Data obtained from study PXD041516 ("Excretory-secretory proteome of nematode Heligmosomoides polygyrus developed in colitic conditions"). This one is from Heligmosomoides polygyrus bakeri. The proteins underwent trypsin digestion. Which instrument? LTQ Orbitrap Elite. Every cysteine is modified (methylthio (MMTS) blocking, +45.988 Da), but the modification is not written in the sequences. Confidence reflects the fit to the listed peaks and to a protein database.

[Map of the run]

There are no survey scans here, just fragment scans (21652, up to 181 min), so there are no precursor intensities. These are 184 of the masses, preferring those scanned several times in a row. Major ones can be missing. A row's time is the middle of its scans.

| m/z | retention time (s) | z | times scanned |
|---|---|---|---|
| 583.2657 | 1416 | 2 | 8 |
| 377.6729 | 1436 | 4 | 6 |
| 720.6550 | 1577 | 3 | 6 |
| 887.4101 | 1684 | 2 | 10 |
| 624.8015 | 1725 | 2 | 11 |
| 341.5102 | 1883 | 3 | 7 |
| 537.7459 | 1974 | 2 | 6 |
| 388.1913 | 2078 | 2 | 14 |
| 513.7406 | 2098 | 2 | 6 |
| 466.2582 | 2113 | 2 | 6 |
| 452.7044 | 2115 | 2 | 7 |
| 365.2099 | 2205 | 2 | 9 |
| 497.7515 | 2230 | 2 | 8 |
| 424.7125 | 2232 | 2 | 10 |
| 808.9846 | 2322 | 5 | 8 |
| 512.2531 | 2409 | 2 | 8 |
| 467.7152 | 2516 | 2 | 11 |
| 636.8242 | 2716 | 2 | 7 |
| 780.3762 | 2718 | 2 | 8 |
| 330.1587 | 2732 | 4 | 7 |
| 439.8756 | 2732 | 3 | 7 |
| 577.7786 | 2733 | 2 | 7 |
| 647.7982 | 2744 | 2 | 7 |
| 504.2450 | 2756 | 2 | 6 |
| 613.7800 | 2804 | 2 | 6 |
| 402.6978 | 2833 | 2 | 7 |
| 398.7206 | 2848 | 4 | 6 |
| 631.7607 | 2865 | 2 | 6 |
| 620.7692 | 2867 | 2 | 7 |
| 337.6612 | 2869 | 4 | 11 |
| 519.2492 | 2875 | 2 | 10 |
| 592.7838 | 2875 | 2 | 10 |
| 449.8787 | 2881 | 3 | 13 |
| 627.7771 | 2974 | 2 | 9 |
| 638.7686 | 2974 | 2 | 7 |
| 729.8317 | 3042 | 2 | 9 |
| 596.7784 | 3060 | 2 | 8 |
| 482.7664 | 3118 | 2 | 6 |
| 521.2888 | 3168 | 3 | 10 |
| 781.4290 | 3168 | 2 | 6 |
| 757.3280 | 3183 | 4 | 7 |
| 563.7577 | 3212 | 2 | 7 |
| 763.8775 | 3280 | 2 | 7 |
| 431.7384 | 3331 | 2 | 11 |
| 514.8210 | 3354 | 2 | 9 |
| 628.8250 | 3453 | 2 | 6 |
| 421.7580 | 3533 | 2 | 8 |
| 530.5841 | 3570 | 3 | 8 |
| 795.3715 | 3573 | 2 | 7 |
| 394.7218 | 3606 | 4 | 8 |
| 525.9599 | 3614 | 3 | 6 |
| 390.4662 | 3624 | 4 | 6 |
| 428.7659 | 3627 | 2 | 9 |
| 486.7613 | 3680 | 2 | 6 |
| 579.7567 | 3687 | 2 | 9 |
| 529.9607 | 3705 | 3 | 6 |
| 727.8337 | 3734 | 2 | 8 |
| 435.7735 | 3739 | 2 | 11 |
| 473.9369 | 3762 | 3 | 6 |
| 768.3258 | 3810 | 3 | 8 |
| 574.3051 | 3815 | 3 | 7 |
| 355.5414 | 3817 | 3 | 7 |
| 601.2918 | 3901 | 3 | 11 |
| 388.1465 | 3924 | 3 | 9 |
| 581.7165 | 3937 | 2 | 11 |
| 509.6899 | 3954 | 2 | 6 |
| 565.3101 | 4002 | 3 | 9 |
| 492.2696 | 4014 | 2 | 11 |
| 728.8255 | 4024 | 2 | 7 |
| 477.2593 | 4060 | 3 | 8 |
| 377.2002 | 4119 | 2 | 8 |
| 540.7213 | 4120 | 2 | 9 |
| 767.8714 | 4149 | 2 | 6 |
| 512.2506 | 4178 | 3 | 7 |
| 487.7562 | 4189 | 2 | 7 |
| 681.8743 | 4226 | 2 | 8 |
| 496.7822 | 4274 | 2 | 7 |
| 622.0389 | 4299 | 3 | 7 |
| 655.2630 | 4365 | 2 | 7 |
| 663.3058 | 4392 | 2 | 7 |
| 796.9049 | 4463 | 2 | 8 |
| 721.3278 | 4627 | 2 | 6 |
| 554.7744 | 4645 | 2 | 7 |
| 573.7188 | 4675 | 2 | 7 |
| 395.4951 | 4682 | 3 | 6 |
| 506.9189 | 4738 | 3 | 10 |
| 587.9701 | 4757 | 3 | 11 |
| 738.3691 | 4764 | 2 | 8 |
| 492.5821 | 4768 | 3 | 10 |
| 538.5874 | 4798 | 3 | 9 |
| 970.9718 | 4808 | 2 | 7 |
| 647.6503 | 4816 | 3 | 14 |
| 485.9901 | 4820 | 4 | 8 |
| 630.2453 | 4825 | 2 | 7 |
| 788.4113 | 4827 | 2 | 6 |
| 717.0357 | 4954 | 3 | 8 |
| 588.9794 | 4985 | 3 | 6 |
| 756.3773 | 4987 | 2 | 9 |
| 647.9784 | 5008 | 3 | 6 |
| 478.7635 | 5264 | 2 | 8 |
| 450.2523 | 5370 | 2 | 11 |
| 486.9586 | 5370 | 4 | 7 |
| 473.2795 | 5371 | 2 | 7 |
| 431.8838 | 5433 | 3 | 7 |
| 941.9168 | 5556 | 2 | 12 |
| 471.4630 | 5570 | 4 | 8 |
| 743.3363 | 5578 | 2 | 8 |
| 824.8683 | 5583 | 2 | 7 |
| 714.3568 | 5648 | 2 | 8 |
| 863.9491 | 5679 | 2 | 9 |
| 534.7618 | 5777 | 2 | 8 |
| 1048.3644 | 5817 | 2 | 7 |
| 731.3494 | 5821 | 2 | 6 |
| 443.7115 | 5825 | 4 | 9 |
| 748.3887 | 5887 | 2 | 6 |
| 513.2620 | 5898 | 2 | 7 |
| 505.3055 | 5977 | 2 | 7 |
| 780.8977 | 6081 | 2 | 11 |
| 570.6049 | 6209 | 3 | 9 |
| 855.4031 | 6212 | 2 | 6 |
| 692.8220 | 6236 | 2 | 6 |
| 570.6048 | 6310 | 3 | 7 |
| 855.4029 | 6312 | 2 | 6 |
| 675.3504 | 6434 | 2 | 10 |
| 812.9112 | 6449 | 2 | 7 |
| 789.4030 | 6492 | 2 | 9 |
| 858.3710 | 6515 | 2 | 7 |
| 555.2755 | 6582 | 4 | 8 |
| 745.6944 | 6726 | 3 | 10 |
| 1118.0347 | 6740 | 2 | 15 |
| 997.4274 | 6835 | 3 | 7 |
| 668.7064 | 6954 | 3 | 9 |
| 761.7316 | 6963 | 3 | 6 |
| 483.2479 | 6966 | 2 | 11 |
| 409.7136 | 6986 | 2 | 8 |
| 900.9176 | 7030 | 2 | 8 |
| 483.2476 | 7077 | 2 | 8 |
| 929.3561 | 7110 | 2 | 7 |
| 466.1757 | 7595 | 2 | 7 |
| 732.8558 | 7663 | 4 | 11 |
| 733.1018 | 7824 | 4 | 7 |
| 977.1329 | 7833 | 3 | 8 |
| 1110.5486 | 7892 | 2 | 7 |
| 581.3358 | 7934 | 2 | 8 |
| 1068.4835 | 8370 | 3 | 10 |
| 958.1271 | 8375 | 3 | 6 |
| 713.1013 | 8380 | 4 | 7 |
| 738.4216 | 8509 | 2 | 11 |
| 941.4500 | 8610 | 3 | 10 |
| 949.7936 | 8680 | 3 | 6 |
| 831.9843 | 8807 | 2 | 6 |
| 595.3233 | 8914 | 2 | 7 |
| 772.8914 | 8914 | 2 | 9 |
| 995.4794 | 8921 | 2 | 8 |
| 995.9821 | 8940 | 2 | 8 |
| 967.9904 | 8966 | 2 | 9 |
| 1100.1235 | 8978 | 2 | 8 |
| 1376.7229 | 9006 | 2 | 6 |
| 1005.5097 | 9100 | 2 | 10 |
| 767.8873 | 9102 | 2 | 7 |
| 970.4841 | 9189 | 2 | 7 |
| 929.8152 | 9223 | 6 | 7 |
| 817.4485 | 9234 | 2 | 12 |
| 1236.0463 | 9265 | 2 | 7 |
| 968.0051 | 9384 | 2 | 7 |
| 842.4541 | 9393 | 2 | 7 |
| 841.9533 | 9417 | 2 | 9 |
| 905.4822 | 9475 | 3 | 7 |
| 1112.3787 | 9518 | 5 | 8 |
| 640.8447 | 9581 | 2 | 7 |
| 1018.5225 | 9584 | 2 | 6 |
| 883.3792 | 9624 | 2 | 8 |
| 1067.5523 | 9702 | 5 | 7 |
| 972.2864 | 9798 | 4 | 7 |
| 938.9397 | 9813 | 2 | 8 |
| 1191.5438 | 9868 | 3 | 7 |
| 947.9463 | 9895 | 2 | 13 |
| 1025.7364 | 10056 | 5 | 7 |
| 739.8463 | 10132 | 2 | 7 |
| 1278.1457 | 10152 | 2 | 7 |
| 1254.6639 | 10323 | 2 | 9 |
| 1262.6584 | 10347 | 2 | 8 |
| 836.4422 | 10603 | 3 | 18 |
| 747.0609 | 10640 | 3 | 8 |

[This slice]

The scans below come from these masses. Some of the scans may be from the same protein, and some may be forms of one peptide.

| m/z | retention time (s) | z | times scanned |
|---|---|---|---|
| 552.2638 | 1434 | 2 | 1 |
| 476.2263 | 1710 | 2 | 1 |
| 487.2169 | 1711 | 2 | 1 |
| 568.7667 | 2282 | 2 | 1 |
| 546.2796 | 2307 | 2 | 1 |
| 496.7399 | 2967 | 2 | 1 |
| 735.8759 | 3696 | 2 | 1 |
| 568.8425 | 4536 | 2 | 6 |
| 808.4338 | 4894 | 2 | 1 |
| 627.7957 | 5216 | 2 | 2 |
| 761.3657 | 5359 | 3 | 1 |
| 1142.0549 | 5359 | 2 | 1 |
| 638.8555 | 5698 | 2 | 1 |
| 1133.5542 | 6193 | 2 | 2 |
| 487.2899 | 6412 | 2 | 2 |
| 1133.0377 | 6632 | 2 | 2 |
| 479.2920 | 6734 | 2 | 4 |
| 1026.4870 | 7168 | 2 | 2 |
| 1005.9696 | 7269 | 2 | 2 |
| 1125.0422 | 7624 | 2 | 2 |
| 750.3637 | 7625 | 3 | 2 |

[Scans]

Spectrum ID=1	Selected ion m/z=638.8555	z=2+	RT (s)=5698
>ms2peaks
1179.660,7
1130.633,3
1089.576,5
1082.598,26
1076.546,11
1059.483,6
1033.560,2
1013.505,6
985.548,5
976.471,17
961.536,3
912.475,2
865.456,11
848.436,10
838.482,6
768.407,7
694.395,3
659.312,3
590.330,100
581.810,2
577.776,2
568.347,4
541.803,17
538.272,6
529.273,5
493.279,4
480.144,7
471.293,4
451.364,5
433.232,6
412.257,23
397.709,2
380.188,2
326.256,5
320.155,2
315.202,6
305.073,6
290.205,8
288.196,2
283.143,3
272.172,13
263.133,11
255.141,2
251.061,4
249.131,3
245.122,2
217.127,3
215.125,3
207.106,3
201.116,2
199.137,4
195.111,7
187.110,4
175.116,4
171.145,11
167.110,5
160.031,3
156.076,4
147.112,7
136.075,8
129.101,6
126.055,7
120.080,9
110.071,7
Explained peaks:
y11++ 590.330
y10 1082.598
y4 412.257
y10++ 541.803
b8 865.456
b8-NH3 848.436
imm. F 120.080
b2 195.111
y1 147.112
y11 1179.660
y8 838.482
y1-H2O 129.101
y3 315.202
y9 985.548
y9++ 493.279
internal NAP 283.143
y11-NH3++ 581.810
Assignment: PPPFLQNAPPAK
Confidence in the match: 99%
Lower-ranked matches: n/a

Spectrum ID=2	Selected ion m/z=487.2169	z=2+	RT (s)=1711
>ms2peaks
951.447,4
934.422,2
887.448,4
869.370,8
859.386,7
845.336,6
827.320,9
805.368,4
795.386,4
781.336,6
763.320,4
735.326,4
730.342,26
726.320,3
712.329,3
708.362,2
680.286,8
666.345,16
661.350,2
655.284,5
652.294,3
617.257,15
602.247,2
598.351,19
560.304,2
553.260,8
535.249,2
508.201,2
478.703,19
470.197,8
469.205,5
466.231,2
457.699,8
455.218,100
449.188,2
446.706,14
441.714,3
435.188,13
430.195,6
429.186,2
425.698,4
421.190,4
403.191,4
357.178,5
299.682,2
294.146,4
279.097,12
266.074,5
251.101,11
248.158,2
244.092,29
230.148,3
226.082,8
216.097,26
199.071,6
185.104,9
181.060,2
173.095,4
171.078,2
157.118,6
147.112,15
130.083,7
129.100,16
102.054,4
Explained peaks:
precursor-CH4SO++ 455.218
b2 244.092
a2 216.097
y6 730.342
precursor-NH3++ 478.703
y6-CH4SO 666.345
y1 147.112
y5 617.257
b7 827.320
b2-H2O 226.082
b6 680.286
y5-CH4SO 553.260
y7 859.386
y7++ 430.195
b3 357.178
y7-CH4SO 795.386
y7-H2O++ 421.190
imm. E 102.054
b7-CH4SO 763.320
y2 294.146
a6 652.294
y6-H2O 712.329
y2-CH4SO 230.148
y4 466.231
b4 508.201
Assignment: NEIETAM[+15.9949]K plus a sodium ion in place of a proton (+21.982 Da), site not determined
Confidence in the match: 90%
Lower-ranked matches: n/a

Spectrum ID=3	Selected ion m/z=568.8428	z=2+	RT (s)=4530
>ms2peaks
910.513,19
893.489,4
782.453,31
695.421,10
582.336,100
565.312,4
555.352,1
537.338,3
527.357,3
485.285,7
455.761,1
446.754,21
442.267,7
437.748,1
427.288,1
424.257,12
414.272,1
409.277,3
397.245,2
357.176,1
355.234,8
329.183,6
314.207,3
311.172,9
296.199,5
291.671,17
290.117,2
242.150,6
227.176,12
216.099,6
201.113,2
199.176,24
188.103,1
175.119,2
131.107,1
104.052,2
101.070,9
Explained peaks:
y5 582.336
y7 782.453
y8-H2O++ 446.754
y8 910.513
y5++ 291.671
b4-H2O 424.257
b2 227.176
y6 695.421
internal PNV 311.172
imm. Q 101.070
b3 355.234
b4 442.267
y4 485.285
internal LQS 329.183
internal QS 216.099
internal LQ 242.150
y8-NH3 893.489
y5-NH3 565.312
a5 527.357
b5-H2O 537.338
y1 175.119
y8++ 455.761
a4 414.272
b5 555.352
internal QS-CO 188.103
Assignment: LLQSLPPNVR
Confidence in the match: 99%
Lower-ranked matches: n/a

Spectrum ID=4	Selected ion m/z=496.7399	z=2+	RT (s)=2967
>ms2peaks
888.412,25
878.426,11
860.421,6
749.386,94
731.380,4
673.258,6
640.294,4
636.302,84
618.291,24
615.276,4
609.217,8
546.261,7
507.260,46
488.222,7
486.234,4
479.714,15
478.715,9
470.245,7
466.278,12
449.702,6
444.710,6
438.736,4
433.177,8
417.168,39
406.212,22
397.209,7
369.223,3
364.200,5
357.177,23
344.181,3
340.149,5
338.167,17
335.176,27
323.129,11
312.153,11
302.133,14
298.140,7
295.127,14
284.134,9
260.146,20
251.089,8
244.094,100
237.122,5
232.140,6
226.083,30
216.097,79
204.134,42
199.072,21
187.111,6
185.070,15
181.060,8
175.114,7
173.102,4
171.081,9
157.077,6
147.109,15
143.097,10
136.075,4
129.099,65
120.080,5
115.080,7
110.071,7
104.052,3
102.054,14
Relative to scan 2, this peptide measures about 19.05 Da heavier. Shared peaks include that scan's b2 and b3. Shifted by that mass: scan 2's y5 to 636.302 (y6 here), y6 to 749.386 (y7 here), y7 to 878.426 (y8 here).
Explained peaks:
b2 244.094
y7 749.386
y6 636.302
a2 216.097
y5 507.260
y2 204.134
b2-H2O 226.083
y3 335.176
y6-H2O 618.291
b3 357.177
y4 406.212
imm. E 102.054
internal ETA 302.133
y8 878.426
internal ETAM 433.177
precursor-NH3++ 488.222
y8-H2O 860.421
b3-NH3 340.149
y7-H2O 731.380
b6-H2O 640.294
internal IET 344.181
imm. M 104.052
Assignment: NEIETAMKG
Confidence in the match: 99%
Lower-ranked matches: n/a

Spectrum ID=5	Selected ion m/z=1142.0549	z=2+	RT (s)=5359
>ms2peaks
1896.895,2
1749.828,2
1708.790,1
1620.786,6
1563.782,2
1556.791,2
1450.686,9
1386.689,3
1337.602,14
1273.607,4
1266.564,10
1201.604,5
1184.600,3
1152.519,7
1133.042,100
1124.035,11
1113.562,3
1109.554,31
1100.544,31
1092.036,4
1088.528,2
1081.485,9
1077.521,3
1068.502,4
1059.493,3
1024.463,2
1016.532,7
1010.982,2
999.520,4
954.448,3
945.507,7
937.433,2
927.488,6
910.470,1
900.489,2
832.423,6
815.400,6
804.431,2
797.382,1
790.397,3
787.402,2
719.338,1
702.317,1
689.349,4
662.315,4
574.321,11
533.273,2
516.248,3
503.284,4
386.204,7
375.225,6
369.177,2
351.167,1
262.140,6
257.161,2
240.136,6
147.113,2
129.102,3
Explained peaks:
precursor-NH3++ 1133.042
precursor-CH4SO++ 1109.554
y13 1337.602
y5 574.321
y12 1266.564
y10 1081.485
y14 1450.686
y11 1152.519
b8 945.507
b3 386.204
b9 1016.532
y3 375.225
b7-NH3 815.400
b2-NH3 240.136
b8-H2O 927.488
y16 1620.786
b7 832.423
y2 262.140
b9-NH3 999.520
b5 662.315
y13-CH4SO 1273.607
y6 689.349
y4 503.284
b20++ 1068.502
y20++ 1077.521
b11-NH3 1184.600
y1-H2O 129.102
y7 790.397
b20-H2O++ 1059.493
b10-NH3 1113.562
b18++ 954.448
y14-CH4SO 1386.689
b4-NH3 516.248
y11-CH4SO 1088.528
b4 533.273
y9 1024.463
b2 257.161
b3-NH3 369.177
y16-CH4SO 1556.791
y1 147.113
y8 937.433
y18 1896.895
y17 1749.828
b19++ 1010.982
y15 1563.782
a7 804.431
b15++ 797.382
b6-NH3 702.317
b16 1708.790
b6 719.338
Assignment: QKEFEGLLANAGSM[+15.9949]TDAQIDK with an M+1 precursor
Confidence in the match: 99%
Lower-ranked matches: n/a

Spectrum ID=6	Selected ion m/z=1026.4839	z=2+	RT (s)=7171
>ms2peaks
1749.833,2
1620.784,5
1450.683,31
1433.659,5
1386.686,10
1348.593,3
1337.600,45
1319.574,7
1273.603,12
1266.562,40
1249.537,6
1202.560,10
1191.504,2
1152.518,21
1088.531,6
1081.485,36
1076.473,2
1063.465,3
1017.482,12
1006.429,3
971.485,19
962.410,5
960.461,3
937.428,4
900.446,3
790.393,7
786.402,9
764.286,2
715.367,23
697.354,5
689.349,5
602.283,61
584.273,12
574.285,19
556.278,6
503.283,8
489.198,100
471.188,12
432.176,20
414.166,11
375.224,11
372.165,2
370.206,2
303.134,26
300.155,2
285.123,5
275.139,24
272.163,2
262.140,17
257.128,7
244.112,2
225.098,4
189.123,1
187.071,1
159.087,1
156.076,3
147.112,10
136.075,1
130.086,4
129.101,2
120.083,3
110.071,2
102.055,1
Explained peaks:
b4 489.198
b5 602.283
y13 1337.600
y12 1266.562
y10 1081.485
y14 1450.683
b2 303.134
a2 275.139
b6 715.367
y11 1152.518
b3 432.176
a5 574.285
b9 971.485
y2 262.140
b4-H2O 471.188
y13-CH4SO 1273.603
b5-H2O 584.273
precursor-H2O++ 1017.482
b3-H2O 414.166
y3 375.224
y12-CH4SO 1202.560
y1 147.112
y14-CH4SO 1386.686
b7 786.402
y4 503.283
y7 790.393
y12-NH3 1249.537
b6-H2O 697.354
b2-H2O 285.123
y14-NH3 1433.659
y16 1620.784
y6 689.349
y1-NH3 130.086
y8 937.428
y9-CH4SO 960.461
b8 900.446
y10-H2O 1063.465
internal EGL 300.155
y1-H2O 129.101
y17 1749.833
internal LANA 370.206
imm. E 102.055
internal EG 187.071
Assignment: [+26.0157]-EFEGLLANAGSM[+15.9949]TDAQIDK
Confidence in the match: 80%
Lower-ranked matches: n/a

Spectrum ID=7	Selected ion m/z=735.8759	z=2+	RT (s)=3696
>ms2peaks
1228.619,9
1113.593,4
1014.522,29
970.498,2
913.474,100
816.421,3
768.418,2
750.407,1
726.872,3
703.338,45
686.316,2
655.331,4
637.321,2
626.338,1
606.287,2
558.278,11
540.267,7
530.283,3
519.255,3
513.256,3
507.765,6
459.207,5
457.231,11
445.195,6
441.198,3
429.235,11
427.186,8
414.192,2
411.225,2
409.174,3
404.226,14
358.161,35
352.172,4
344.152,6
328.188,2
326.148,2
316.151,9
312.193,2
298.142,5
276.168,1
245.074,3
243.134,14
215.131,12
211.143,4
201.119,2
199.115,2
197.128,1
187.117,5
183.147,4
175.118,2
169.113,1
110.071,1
Explained peaks:
y8 913.474
y6 703.338
b3 358.161
y9 1014.522
y3 404.226
b2 243.134
a4 429.235
b5 558.278
b4 457.231
y11 1228.619
internal DVT 316.151
b5-H2O 540.267
y9++ 507.765
internal EDVT 445.195
internal DVT-H2O 298.142
b6 655.331
y10 1113.593
internal PI 211.143
y6++ 352.172
y7 816.421
y4 519.255
precursor-H2O++ 726.872
a5 530.283
b7 768.418
b6-H2O 637.321
internal TPI 312.193
y6-NH3 686.316
y1 175.118
y5 606.287
b7-H2O 750.407
y2 276.168
Assignment: IEDVTPIPSDQTR
Confidence in the match: 99%
Lower-ranked matches: n/a

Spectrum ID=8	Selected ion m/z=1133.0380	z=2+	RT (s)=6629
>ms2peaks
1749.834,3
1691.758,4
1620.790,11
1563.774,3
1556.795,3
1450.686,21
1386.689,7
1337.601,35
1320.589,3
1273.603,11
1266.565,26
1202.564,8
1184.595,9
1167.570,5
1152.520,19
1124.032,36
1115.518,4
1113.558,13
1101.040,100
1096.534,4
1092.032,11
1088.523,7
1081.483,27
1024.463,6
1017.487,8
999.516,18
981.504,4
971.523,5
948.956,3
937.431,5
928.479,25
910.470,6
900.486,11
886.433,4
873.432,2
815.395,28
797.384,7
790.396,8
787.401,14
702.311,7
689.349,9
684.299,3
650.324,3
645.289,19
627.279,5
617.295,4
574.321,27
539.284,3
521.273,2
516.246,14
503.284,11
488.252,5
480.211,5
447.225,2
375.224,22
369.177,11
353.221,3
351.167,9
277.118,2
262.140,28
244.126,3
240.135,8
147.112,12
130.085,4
Explained peaks:
precursor-CH4SO++ 1101.040
precursor-H2O++ 1124.032
y13 1337.601
y2 262.140
b7 815.395
y10 1081.483
y5 574.321
y12 1266.565
b8 928.479
y3 375.224
y14 1450.686
y11 1152.520
b5 645.289
b9 999.516
a7 787.401
b4 516.246
b10 1113.558
y1 147.112
a8 900.486
y4 503.284
b3 369.177
y16 1620.790
y13-CH4SO 1273.603
y6 689.349
b11 1184.595
b3-H2O 351.167
b2 240.135
y12-CH4SO 1202.564
y7 790.396
y10-CH4SO 1017.487
b7-H2O 797.384
b6 702.311
y14-CH4SO 1386.689
y11-CH4SO 1088.523
y9 1024.463
b8-H2O 910.470
y8 937.431
a4 488.252
a9 971.523
b5-H2O 627.279
b11-NH3 1167.570
b16 1691.758
a5 617.295
y1-NH3 130.085
b10-NH3 1096.534
b9-H2O 981.504
y16-CH4SO 1556.795
y17 1749.834
y18++ 948.956
y2-H2O 244.126
y15 1563.774
b6-H2O 684.299
internal EF 277.118
internal FEGL 447.225
y8-CH4SO 873.432
Assignment: [-17.0265]-QKEFEGLLANAGSM[+15.9949]TDAQIDK
Confidence in the match: 99%
Lower-ranked matches: n/a

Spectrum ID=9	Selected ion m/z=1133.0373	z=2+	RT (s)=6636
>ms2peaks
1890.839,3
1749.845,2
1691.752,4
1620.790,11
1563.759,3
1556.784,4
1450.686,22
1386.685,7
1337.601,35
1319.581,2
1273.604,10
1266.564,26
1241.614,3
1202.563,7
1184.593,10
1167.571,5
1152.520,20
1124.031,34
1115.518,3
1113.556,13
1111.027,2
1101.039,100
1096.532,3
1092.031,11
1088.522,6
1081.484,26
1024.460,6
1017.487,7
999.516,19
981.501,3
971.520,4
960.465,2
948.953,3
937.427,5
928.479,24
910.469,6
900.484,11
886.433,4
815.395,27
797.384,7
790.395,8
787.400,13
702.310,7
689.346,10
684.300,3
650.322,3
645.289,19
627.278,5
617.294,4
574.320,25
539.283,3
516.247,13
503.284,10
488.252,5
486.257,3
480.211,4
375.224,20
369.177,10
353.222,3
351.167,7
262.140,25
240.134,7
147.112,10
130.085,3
Same precursor as scan 8 and at about the same time. The peaks in common include scan 8's y11, y12, y13, y14, y15, y16, y17 and y18++.
Explained peaks:
precursor-CH4SO++ 1101.039
y13 1337.601
precursor-H2O++ 1124.031
b7 815.395
y12 1266.564
y10 1081.484
y5 574.320
y2 262.140
b8 928.479
y14 1450.686
y3 375.224
y11 1152.520
b9 999.516
b5 645.289
a7 787.400
b4 516.247
b10 1113.556
a8 900.484
y16 1620.790
y4 503.284
b3 369.177
b11 1184.593
y1 147.112
y13-CH4SO 1273.604
y6 689.346
y7 790.395
y10-CH4SO 1017.487
y12-CH4SO 1202.563
y14-CH4SO 1386.685
b3-H2O 351.167
b2 240.134
b6 702.310
b7-H2O 797.384
y9 1024.460
y11-CH4SO 1088.522
b8-H2O 910.469
b11-NH3 1167.571
a4 488.252
y8 937.427
b5-H2O 627.278
a9 971.520
b16 1691.752
a5 617.294
y16-CH4SO 1556.784
b10-NH3 1096.532
b9-H2O 981.501
y18++ 948.953
y1-NH3 130.085
y4-NH3 486.257
y15 1563.759
b6-H2O 684.300
b18 1890.839
b12 1241.614
y17 1749.845
y9-CH4SO 960.465
y13-H2O 1319.581
Assignment: [-17.0265]-QKEFEGLLANAGSM[+15.9949]TDAQIDK
Confidence in the match: 99%
Lower-ranked matches: n/a

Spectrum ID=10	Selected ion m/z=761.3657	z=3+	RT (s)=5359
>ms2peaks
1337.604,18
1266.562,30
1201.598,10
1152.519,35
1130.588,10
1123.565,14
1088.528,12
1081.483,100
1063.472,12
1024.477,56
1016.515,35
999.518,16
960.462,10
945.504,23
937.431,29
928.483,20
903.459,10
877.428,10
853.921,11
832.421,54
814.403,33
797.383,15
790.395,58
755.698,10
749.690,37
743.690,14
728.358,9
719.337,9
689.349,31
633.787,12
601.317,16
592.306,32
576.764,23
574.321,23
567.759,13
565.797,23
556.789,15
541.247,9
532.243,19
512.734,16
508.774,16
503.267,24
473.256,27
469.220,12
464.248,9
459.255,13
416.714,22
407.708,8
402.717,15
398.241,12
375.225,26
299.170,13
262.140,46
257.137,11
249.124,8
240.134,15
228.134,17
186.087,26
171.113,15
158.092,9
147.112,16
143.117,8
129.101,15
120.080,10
Compared with scan 8, the neutral mass is about 17.01 Da heavier. Shared peaks include that scan's y5, y6, y7, y8, y10, y11, y12 and y13. Shifted by that mass: that scan's b6 to 719.337, b7 to 832.421, b8 to 945.504, b10 to 1130.588.
Explained peaks:
y10 1081.483
y7 790.395
b7 832.421
y2 262.140
y11 1152.519
b7-H2O 814.403
b11-H2O++ 592.306
y6 689.349
y12 1266.562
y8 937.431
b8++ 473.256
y3 375.225
internal AN 186.087
y5 574.321
b8 945.504
b10++ 565.797
y11++ 576.764
b7++ 416.714
b8-NH3 928.483
y10-H2O++ 532.243
y13 1337.604
b11++ 601.317
b9++ 508.774
y1 147.112
b9-NH3 999.518
y9++ 512.734
internal GL 171.113
b2-NH3 240.134
b10-H2O++ 556.789
y1-H2O 129.101
b15++ 797.383
internal LAN 299.170
y11-H2O++ 567.759
y8++ 469.220
y12++ 633.787
y11-CH4SO 1088.528
y10-H2O 1063.472
y9-CH4SO 960.462
b10 1130.588
precursor-NH3+++ 755.698
b2-H2O++ 120.080
internal AN-CO 158.092
b8-H2O++ 464.248
b6 719.337
y10++ 541.247
b7-H2O++ 407.708
internal GL-CO 143.117
Assignment: QKEFEGLLANAGSM[+15.9949]TDAQIDK
Confidence in the match: 90%
Lower-ranked matches: n/a

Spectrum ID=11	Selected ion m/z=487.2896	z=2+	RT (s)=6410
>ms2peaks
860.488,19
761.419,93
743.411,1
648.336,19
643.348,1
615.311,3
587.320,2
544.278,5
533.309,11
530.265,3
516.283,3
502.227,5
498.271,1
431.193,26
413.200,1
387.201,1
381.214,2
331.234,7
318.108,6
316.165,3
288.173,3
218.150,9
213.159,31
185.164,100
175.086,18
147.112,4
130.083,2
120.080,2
Explained peaks:
a2 185.164
y6 761.419
b2 213.159
internal LDW[+15.9949] 431.193
y7 860.488
y5 648.336
y4 533.309
y2 218.150
y3 331.234
internal DW[+15.9949] 318.108
internal LDW[+15.9949]I 544.278
internal DW[+15.9949]IA 502.227
y1 147.112
y4-NH3 516.283
internal W[+15.9949]I-CO 288.173
internal W[+15.9949]I 316.165
internal VLDW[+15.9949] 530.265
y6++ 381.214
internal W[+15.9949]IA 387.201
b5 643.348
y6-H2O 743.411
Assignment: LVLDW[+15.9949]IAK
Confidence in the match: 90%
Lower-ranked matches: n/a

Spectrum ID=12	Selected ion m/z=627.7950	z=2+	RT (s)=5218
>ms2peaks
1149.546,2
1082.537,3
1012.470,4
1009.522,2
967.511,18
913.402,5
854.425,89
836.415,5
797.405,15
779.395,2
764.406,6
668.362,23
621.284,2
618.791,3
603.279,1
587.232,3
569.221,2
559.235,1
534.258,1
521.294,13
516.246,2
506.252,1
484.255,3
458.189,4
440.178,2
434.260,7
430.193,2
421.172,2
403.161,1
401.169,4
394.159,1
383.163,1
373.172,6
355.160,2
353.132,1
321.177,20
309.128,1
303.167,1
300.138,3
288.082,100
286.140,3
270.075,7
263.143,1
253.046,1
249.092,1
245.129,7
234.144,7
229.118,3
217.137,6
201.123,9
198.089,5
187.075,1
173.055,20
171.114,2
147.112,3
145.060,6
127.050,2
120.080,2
Explained peaks: no assignments
Assignment: unknown

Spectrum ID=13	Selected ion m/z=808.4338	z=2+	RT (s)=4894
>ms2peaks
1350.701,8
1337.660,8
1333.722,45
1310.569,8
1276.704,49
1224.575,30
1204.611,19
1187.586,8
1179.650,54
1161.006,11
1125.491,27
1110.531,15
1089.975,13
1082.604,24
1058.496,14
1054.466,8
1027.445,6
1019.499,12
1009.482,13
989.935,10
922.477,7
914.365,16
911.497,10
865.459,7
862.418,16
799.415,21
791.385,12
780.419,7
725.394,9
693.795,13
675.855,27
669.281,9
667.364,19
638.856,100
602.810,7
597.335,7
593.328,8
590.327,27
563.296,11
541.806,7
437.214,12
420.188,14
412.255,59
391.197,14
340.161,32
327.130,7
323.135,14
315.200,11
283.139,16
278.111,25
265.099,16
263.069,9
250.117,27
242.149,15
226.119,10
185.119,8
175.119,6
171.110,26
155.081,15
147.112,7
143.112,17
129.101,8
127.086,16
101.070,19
Against scan 1, this peptide measures about 339.16 Da heavier. Recurring here: that scan's y1, y3, y4, y10, y10++, y11 and y11++. Moved by the same mass: that scan's b8 to 1204.611 (b12 here).
Explained peaks:
y12++ 638.856
y4 412.255
y11 1179.650
y12 1276.704
y13 1333.722
b4 340.161
y11++ 590.327
y10 1082.604
y13++ 667.364
imm. Q 101.070
b12 1204.611
b3 283.139
a2 127.086
b2 155.081
internal LQ 242.149
b4-NH3 323.135
b5-NH3 420.188
b5 437.214
y3 315.200
internal PQ 226.119
y7 725.394
y1-H2O 129.101
b12-NH3 1187.586
y1 147.112
y6 597.335
y10++ 541.806
Assignment: GPQGPPPFLQNAPPAK
Confidence in the match: 99%
Lower-ranked matches: n/a

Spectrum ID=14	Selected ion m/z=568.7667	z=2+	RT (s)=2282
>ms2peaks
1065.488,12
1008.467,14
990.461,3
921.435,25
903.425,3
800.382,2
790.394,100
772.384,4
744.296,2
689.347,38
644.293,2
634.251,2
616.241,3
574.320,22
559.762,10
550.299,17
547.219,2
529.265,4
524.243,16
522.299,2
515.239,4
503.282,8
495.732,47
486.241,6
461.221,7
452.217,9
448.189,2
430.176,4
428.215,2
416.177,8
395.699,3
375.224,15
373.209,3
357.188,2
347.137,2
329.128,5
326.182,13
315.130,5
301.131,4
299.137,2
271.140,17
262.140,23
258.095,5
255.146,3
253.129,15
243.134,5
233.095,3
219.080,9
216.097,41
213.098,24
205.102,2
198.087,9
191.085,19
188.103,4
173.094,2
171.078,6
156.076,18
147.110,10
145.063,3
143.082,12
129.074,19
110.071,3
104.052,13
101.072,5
Relative to scan 10, the neutral mass is about 1145.56 Da lighter. Shared peaks include scan 10's y1, y2, y3, y5, y6 and y7.
Explained peaks:
y7 790.394
y9-H2O++ 495.732
b3 216.097
y6 689.347
y8 921.435
y2 262.140
y5 574.320
internal SM-CO 191.085
y10-H2O++ 524.243
y3 375.224
y9 1008.467
imm. M 104.052
y10 1065.488
y1 147.110
precursor-H2O++ 559.762
b3-H2O 198.087
internal SM 219.080
y8-H2O++ 452.217
internal TDAQ 416.177
y4 503.282
y8++ 461.221
a2 101.072
b4-H2O 329.128
internal DAQ 315.130
a3 188.103
y7-H2O 772.384
b5-H2O 430.176
internal MT 233.095
b7-H2O 616.241
y7++ 395.699
y8-H2O 903.425
y9-H2O 990.461
b4 347.137
internal DAQI 428.215
b5 448.189
internal MT-CO 205.102
b8-H2O 744.296
b7 634.251
Assignment: AGSMTDAQIDK
Confidence in the match: 99%
Lower-ranked matches: n/a

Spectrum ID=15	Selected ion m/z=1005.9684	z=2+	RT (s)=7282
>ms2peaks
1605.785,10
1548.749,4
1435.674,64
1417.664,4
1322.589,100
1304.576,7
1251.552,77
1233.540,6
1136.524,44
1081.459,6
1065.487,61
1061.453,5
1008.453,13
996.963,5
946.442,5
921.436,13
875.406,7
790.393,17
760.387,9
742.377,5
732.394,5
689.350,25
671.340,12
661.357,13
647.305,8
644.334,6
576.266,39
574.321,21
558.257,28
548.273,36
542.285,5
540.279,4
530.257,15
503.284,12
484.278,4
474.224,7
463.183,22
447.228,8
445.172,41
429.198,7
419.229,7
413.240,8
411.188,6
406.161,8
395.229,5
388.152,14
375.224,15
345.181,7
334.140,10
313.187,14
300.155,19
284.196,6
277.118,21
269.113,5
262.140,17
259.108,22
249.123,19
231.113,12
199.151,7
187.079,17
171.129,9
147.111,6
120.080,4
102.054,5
Against scan 14, this peptide measures about 874.40 Da heavier. Shared peaks include scan 14's y1, y2, y3, y4, y5, y7, y8 and y10. Shifted by that mass: scan 14's b5 to 1322.589 (b13 here).
Explained peaks:
b13 1322.589
y12 1251.552
y14 1435.674
y10 1065.487
y11 1136.524
b4-H2O 445.172
b5 576.266
a5 548.273
b5-H2O 558.257
b6 689.350
b4 463.183
b2-H2O 259.108
y5 574.321
b2 277.118
a2 249.123
internal EGL 300.155
y2 262.140
y7 790.393
y3 375.224
b3-H2O 388.152
internal AQI 313.187
y8 921.436
a6 661.357
y4 503.284
b6-H2O 671.340
y16 1605.785
internal FEG 334.140
b7 760.387
b3 406.161
internal EGLL 413.240
b8 875.406
b13-H2O 1304.576
internal GLL 284.196
y12-H2O 1233.540
y1 147.111
precursor-H2O++ 996.963
b7-H2O 742.377
a1 102.054
a7 732.394
y15 1548.749
imm. F 120.080
y14-H2O 1417.664
Assignment: EFEGLLAN[+0.9840]AGSMTDAQIDK
Confidence in the match: 99%
Lower-ranked matches: n/a

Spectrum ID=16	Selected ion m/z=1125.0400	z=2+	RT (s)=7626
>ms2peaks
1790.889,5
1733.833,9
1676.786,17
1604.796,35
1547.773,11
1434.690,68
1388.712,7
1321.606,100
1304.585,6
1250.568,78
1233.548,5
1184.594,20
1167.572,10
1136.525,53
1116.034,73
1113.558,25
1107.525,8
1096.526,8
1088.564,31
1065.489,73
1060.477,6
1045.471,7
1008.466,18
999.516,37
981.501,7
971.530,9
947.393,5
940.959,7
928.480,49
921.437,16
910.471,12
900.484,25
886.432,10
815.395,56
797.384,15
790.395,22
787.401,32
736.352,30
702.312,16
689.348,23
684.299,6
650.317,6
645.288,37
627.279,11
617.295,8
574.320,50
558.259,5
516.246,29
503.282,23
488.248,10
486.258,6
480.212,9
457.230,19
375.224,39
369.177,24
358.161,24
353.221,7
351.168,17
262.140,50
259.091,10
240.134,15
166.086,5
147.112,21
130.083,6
Against scan 9, this peptide measures about 15.99 Da lighter. Recurring here: that scan's b11, y1, y2, y3, y4, y5, y6 and y7. Shifted by that mass: scan 9's y8 to 921.437, y9 to 1008.466, y10 to 1065.489, y11 to 1136.525, y12 to 1250.568.
Explained peaks:
y13 1321.606
y12 1250.568
y10 1065.489
precursor-H2O++ 1116.034
y14 1434.690
b7 815.395
y11 1136.525
y5 574.320
y2 262.140
b8 928.480
y3 375.224
b5 645.288
b9 999.516
y16 1604.796
a7 787.401
b4 516.246
b10 1113.558
a8 900.484
b3 369.177
y6 689.348
y4 503.282
y7 790.395
y1 147.112
b11 1184.594
y9 1008.466
b3-H2O 351.168
b6 702.312
y8 921.437
b2 240.134
b7-H2O 797.384
b8-H2O 910.471
b5-H2O 627.279
y15 1547.773
a4 488.248
b11-NH3 1167.572
y17 1733.833
a5 617.295
b10-NH3 1096.526
y18++ 940.959
b9-H2O 981.501
b6-H2O 684.299
y13-NH3 1304.585
y4-NH3 486.258
y12-NH3 1233.548
Assignment: [-17.0265]-QKEFEGLLANAGSMTDAQIDK
Confidence in the match: 99%
Lower-ranked matches: n/a
Likely also present: EEVVISDSGELPLAAPFETDK (2+, m/z 1123.56): b2 259.091, b3 358.161, b4 457.230, y6 736.352, b10 1045.471, y10 1088.564

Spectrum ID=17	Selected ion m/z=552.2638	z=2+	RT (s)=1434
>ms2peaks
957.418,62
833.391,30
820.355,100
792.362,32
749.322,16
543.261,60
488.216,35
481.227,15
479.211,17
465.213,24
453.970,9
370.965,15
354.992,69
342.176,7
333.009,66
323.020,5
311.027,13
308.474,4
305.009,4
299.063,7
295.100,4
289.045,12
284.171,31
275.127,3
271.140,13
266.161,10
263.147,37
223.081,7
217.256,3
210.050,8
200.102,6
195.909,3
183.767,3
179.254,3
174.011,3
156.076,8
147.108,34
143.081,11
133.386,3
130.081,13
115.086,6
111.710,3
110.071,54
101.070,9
Explained peaks:
b9 820.355
b10 957.418
precursor-H2O++ 543.261
imm. H 110.071
a9 792.362
y2 284.171
y8 833.391
b10++ 479.211
b8 749.322
y9++ 481.227
b3 271.140
b2 143.081
y2-H2O 266.161
imm. Q 101.070
b4 342.176
a2 115.086
internal AQ 200.102
Assignment: AAQAQGEAAHK with a sodium ion in place of a proton (+21.982 Da) (unlocalised)
Confidence in the match: 90%
Lower-ranked matches: n/a

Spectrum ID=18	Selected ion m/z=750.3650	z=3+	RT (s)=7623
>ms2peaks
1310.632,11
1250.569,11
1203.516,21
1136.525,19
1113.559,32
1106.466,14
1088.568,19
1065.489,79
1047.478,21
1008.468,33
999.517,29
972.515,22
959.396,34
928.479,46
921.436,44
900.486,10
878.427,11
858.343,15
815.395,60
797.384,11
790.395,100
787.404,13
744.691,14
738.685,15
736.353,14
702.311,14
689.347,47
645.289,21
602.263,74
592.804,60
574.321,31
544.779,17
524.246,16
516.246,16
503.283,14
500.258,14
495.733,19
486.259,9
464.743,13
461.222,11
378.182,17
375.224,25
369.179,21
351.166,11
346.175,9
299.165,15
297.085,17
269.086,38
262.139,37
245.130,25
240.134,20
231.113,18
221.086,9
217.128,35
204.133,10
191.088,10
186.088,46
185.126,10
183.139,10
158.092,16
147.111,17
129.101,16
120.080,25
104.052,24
Same neutral mass as scan 16, in a different charge state and at about the same time. Recurring here: that scan's y5, y6, y7, y8, y9, y10, y11 and y12.
Explained peaks:
y7 790.395
y10 1065.489
b7 815.395
b11++ 592.804
y6 689.347
internal AN 186.088
b8 928.479
y8 921.436
y2 262.139
y9 1008.468
b10 1113.559
y5 574.321
b9 999.517
imm. F 120.080
y3 375.224
imm. M 104.052
b5 645.289
b3 369.179
y10-H2O 1047.478
b2 240.134
y9-H2O++ 495.733
y11 1136.525
y1 147.111
y1-H2O 129.101
y10-H2O++ 524.246
internal AN-CO 158.092
b4 516.246
b9++ 500.258
precursor-NH3+++ 744.691
y4 503.283
b6 702.311
b8++ 464.743
a7 787.404
y12 1250.569
b13-H2O 1310.632
y8++ 461.222
b3-H2O 351.166
b7-H2O 797.384
a8 900.486
y4-NH3 486.259
Assignment: [-17.0265]-QKEFEGLLANAGSMTDAQIDK
Confidence in the match: 99%
Lower-ranked matches: n/a

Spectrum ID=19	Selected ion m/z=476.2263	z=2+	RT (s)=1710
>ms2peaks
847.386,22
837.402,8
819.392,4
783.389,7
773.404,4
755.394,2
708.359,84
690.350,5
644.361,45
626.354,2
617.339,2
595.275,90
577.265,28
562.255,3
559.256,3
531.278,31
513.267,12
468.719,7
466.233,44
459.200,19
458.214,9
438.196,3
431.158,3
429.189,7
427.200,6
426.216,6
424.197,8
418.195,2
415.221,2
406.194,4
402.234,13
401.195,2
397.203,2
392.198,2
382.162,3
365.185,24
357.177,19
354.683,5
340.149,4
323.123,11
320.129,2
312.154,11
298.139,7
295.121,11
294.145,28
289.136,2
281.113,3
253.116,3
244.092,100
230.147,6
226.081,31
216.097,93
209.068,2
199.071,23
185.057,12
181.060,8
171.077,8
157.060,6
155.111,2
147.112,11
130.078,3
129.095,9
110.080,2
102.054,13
Compared with scan 2, the neutral mass is about 21.98 Da lighter. Shared peaks include that scan's b2, b3, y1, y2 and y4. Moved by the same mass: that scan's y5 to 595.275, y6 to 708.359, y7 to 837.402.
Explained peaks:
b2 244.092
a2 216.097
y5 595.275
y6 708.359
y6-CH4SO 644.361
y4 466.233
y5-CH4SO 531.278
b2-H2O 226.081
y2 294.145
y5-H2O 577.265
y3 365.185
b3 357.177
imm. E 102.054
y4-CH4SO 402.234
y1 147.112
y7 837.402
y5++ 298.139
y6-H2O 690.350
y6++ 354.683
b3-NH3 340.149
y7-CH4SO 773.404
y7-H2O 819.392
y5-H2O++ 289.136
internal IETA 415.221
internal TAM[+15.9949] 320.129
Assignment: NEIETAM[+15.9949]K
Confidence in the match: 99%
Lower-ranked matches: n/a

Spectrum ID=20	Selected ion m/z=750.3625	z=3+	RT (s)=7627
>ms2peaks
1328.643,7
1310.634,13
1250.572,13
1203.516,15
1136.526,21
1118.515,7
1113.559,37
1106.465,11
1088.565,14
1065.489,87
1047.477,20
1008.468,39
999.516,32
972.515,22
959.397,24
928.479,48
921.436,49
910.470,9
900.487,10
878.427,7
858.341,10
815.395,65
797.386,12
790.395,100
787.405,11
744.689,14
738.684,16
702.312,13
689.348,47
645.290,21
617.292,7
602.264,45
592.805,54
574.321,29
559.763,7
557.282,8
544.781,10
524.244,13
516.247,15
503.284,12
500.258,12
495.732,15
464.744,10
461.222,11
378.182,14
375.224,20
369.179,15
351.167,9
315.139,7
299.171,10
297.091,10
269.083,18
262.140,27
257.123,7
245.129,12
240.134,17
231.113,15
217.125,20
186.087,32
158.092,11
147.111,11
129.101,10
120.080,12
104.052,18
The same neutral mass as scan 16, at another charge and at about the same time. Recurring here: scan 16's y5, y6, y7, y8, y9, y10, y11 and y12.
Explained peaks:
y7 790.395
y10 1065.489
b7 815.395
b11++ 592.805
y8 921.436
b8 928.479
y6 689.348
y9 1008.468
b10 1113.559
internal AN 186.087
b9 999.516
y5 574.321
y2 262.140
y11 1136.526
b5 645.290
y3 375.224
y10-H2O 1047.477
imm. M 104.052
b2 240.134
y9-H2O++ 495.732
b3 369.179
b4 516.247
precursor-NH3+++ 744.689
b6 702.312
y10-H2O++ 524.244
y12 1250.572
b13-H2O 1310.634
imm. F 120.080
b9++ 500.258
y4 503.284
b7-H2O 797.386
a7 787.405
y1 147.111
y8++ 461.222
internal AN-CO 158.092
internal LAN 299.171
a8 900.487
b8++ 464.744
y1-H2O 129.101
b8-H2O 910.470
b3-H2O 351.167
b10++ 557.282
y11-H2O++ 559.763
y11-H2O 1118.515
internal ANA 257.123
b13 1328.643
a5 617.292
Assignment: [-17.0265]-QKEFEGLLANAGSMTDAQIDK
Confidence in the match: 99%
Lower-ranked matches: n/a

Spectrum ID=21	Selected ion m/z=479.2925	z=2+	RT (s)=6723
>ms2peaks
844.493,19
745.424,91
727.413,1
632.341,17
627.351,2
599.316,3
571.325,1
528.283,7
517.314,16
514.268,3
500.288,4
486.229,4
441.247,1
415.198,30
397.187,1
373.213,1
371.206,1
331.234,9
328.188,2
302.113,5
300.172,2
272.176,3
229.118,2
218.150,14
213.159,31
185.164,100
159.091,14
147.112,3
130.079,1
Against scan 11, the neutral mass is about 15.99 Da lighter. The peaks in common include that scan's b2, y1, y2 and y3. Moved by the same mass, divided by the ion's charge: scan 11's b5 to 627.351, y4 to 517.314, y5 to 632.341, y6 to 745.424, y6++ to 373.213.
Explained peaks:
a2 185.164
y6 745.424
b2 213.159
internal LDW 415.198
y7 844.493
y5 632.341
y4 517.314
y2 218.150
imm. W 159.091
y3 331.234
internal LDWI 528.283
internal DW 302.113
y4-NH3 500.288
y1 147.112
internal VLDW 514.268
internal WI-CO 272.176
internal WI 300.172
internal LD 229.118
internal VLD 328.188
b5 627.351
internal WIA 371.206
y6++ 373.213
y6-H2O 727.413
Assignment: LVLDWIAK
Confidence in the match: 99%
Lower-ranked matches: n/a

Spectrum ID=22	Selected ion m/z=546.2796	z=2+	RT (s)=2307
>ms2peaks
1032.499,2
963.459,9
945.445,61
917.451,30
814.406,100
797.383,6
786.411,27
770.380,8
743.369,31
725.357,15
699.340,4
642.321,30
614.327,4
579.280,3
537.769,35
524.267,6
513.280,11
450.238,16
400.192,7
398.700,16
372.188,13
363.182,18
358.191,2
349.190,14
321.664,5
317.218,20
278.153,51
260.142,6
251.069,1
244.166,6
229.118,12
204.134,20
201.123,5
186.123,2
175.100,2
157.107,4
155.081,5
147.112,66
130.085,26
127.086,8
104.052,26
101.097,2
Explained peaks:
b7 814.406
y1 147.112
b8 945.445
y2 278.153
precursor-NH3++ 537.769
b6 743.369
b5 642.321
a8 917.451
a7 786.411
y1-NH3 130.085
imm. M 104.052
b6-H2O++ 363.182
b7-H2O++ 398.700
y4 450.238
b6-H2O 725.357
y3 349.190
b6++ 372.188
b4 513.280
b3 400.192
y2-H2O 260.142
b7-NH3 797.383
b5++ 321.664
a5 614.327
y5 579.280
Assignment: RNEIETAMK
Confidence in the match: 99%
Lower-ranked matches: n/a

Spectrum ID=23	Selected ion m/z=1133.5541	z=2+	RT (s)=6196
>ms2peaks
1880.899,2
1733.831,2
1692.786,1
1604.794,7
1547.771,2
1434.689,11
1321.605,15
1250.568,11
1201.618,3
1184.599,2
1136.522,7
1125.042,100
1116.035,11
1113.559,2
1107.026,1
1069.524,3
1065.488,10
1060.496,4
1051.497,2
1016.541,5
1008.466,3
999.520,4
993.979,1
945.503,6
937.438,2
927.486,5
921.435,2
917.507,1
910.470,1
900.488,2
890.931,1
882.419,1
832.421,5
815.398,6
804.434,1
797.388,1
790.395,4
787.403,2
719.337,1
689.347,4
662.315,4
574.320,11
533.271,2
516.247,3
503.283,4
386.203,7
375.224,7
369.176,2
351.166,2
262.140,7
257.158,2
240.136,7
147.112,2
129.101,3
Against scan 10, the neutral mass is about 15.98 Da lighter. The peaks in common include scan 10's b7, b8, y1, y2, y3, y5, y6 and y7. Moved by the same mass: scan 10's y8 to 921.435, y10 to 1065.488, y11 to 1136.522, y12 to 1250.568, y13 to 1321.605.
Explained peaks:
precursor-NH3++ 1125.042
y13 1321.605
y12 1250.568
y5 574.320
y14 1434.689
y10 1065.488
y11 1136.522
b2-NH3 240.136
b3 386.203
y3 375.224
y2 262.140
y16 1604.794
b8 945.503
b7-NH3 815.398
b8-H2O 927.486
b9 1016.541
b7 832.421
y7 790.395
y6 689.347
b5 662.315
y4 503.283
b9-NH3 999.520
b20++ 1060.496
y20++ 1069.524
y1-H2O 129.101
y9 1008.466
b4-NH3 516.247
b11 1201.618
b2 257.158
y8 921.435
b10-NH3 1113.559
y17 1733.831
y18 1880.899
b3-NH3 369.176
b20-H2O++ 1051.497
b4 533.271
b11-NH3 1184.599
y1 147.112
y15 1547.771
b18-H2O++ 937.438
b17++ 882.419
b19-H2O++ 993.979
b16 1692.786
a8 917.507
b6 719.337
Assignment: QKEFEGLLANAGSMTDAQIDK
Confidence in the match: 99%
Lower-ranked matches: n/a

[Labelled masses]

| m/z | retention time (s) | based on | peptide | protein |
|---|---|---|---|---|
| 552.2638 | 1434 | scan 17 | AAQAQGEAAHK, carrying a sodium ion in place of a proton (+21.982 Da) at an undetermined site | DUF148 domain-containing protein (A0A183GNC2) |
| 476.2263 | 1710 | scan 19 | NEIETAM[+15.9949]K | DUF148 domain-containing protein (A0A183GNC2) |
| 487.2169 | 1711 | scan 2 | NEIETAM[+15.9949]K with a sodium ion in place of a proton (+21.982 Da) (unlocalised) | DUF148 domain-containing protein (A0A183GNC2) |
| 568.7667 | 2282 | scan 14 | AGSMTDAQIDK | DUF148 domain-containing protein (A0A183GNC2) |
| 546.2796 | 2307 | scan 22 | RNEIETAMK | DUF148 domain-containing protein (A0A183GNC2) |
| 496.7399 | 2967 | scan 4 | NEIETAMKG | DUF148 domain-containing protein (A0A183GNC2) |
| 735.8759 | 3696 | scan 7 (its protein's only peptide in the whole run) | IEDVTPIPSDQTR | 40S ribosomal protein S14 (A0A3P8D9D6) (rests on one peptide) |
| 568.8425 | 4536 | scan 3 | LLQSLPPNVR | DUF148 domain-containing protein (A0A183GNC2) |
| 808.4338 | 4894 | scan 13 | GPQGPPPFLQNAPPAK | DUF148 domain-containing protein (A0A183GNC2) |
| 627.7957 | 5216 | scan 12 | not assigned | - |
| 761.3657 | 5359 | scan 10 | QKEFEGLLANAGSM[+15.9949]TDAQIDK | DUF148 domain-containing protein (A0A183GNC2) |
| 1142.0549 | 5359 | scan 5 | QKEFEGLLANAGSM[+15.9949]TDAQIDK with an M+1 precursor | DUF148 domain-containing protein (A0A183GNC2) |
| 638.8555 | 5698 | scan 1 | PPPFLQNAPPAK | DUF148 domain-containing protein (A0A183GNC2) |
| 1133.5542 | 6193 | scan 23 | QKEFEGLLANAGSMTDAQIDK | DUF148 domain-containing protein (A0A183GNC2) |
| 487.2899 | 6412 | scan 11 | LVLDW[+15.9949]IAK | DUF148 domain-containing protein (A0A183GNC2) |
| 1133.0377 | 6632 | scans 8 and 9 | [-17.0265]-QKEFEGLLANAGSM[+15.9949]TDAQIDK | DUF148 domain-containing protein (A0A183GNC2) |
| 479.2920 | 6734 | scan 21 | LVLDWIAK | DUF148 domain-containing protein (A0A183GNC2) |
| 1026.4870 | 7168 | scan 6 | [+26.0157]-EFEGLLANAGSM[+15.9949]TDAQIDK (uncertain) | DUF148 domain-containing protein (A0A183GNC2), if the peptide is right |
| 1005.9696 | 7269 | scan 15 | EFEGLLAN[+0.9840]AGSMTDAQIDK | DUF148 domain-containing protein (A0A183GNC2) |
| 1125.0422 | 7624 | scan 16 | [-17.0265]-QKEFEGLLANAGSMTDAQIDK | DUF148 domain-containing protein (A0A183GNC2) |
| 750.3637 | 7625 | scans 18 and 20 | [-17.0265]-QKEFEGLLANAGSMTDAQIDK | DUF148 domain-containing protein (A0A183GNC2) |

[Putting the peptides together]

- Scans 1, 2, 3, 4, 5, 8, 9, 10, 11, 13, 14, 15, 16, 17, 18, 19, 20, 21, 22 and 23: 11 peptides of DUF148 domain-containing protein (HPBE_LOCUS24191, A0A183GNC2). These scans cover residues 18-62, 80-90 and 128-146 of its 146 residues. Scan 6 may belong here too.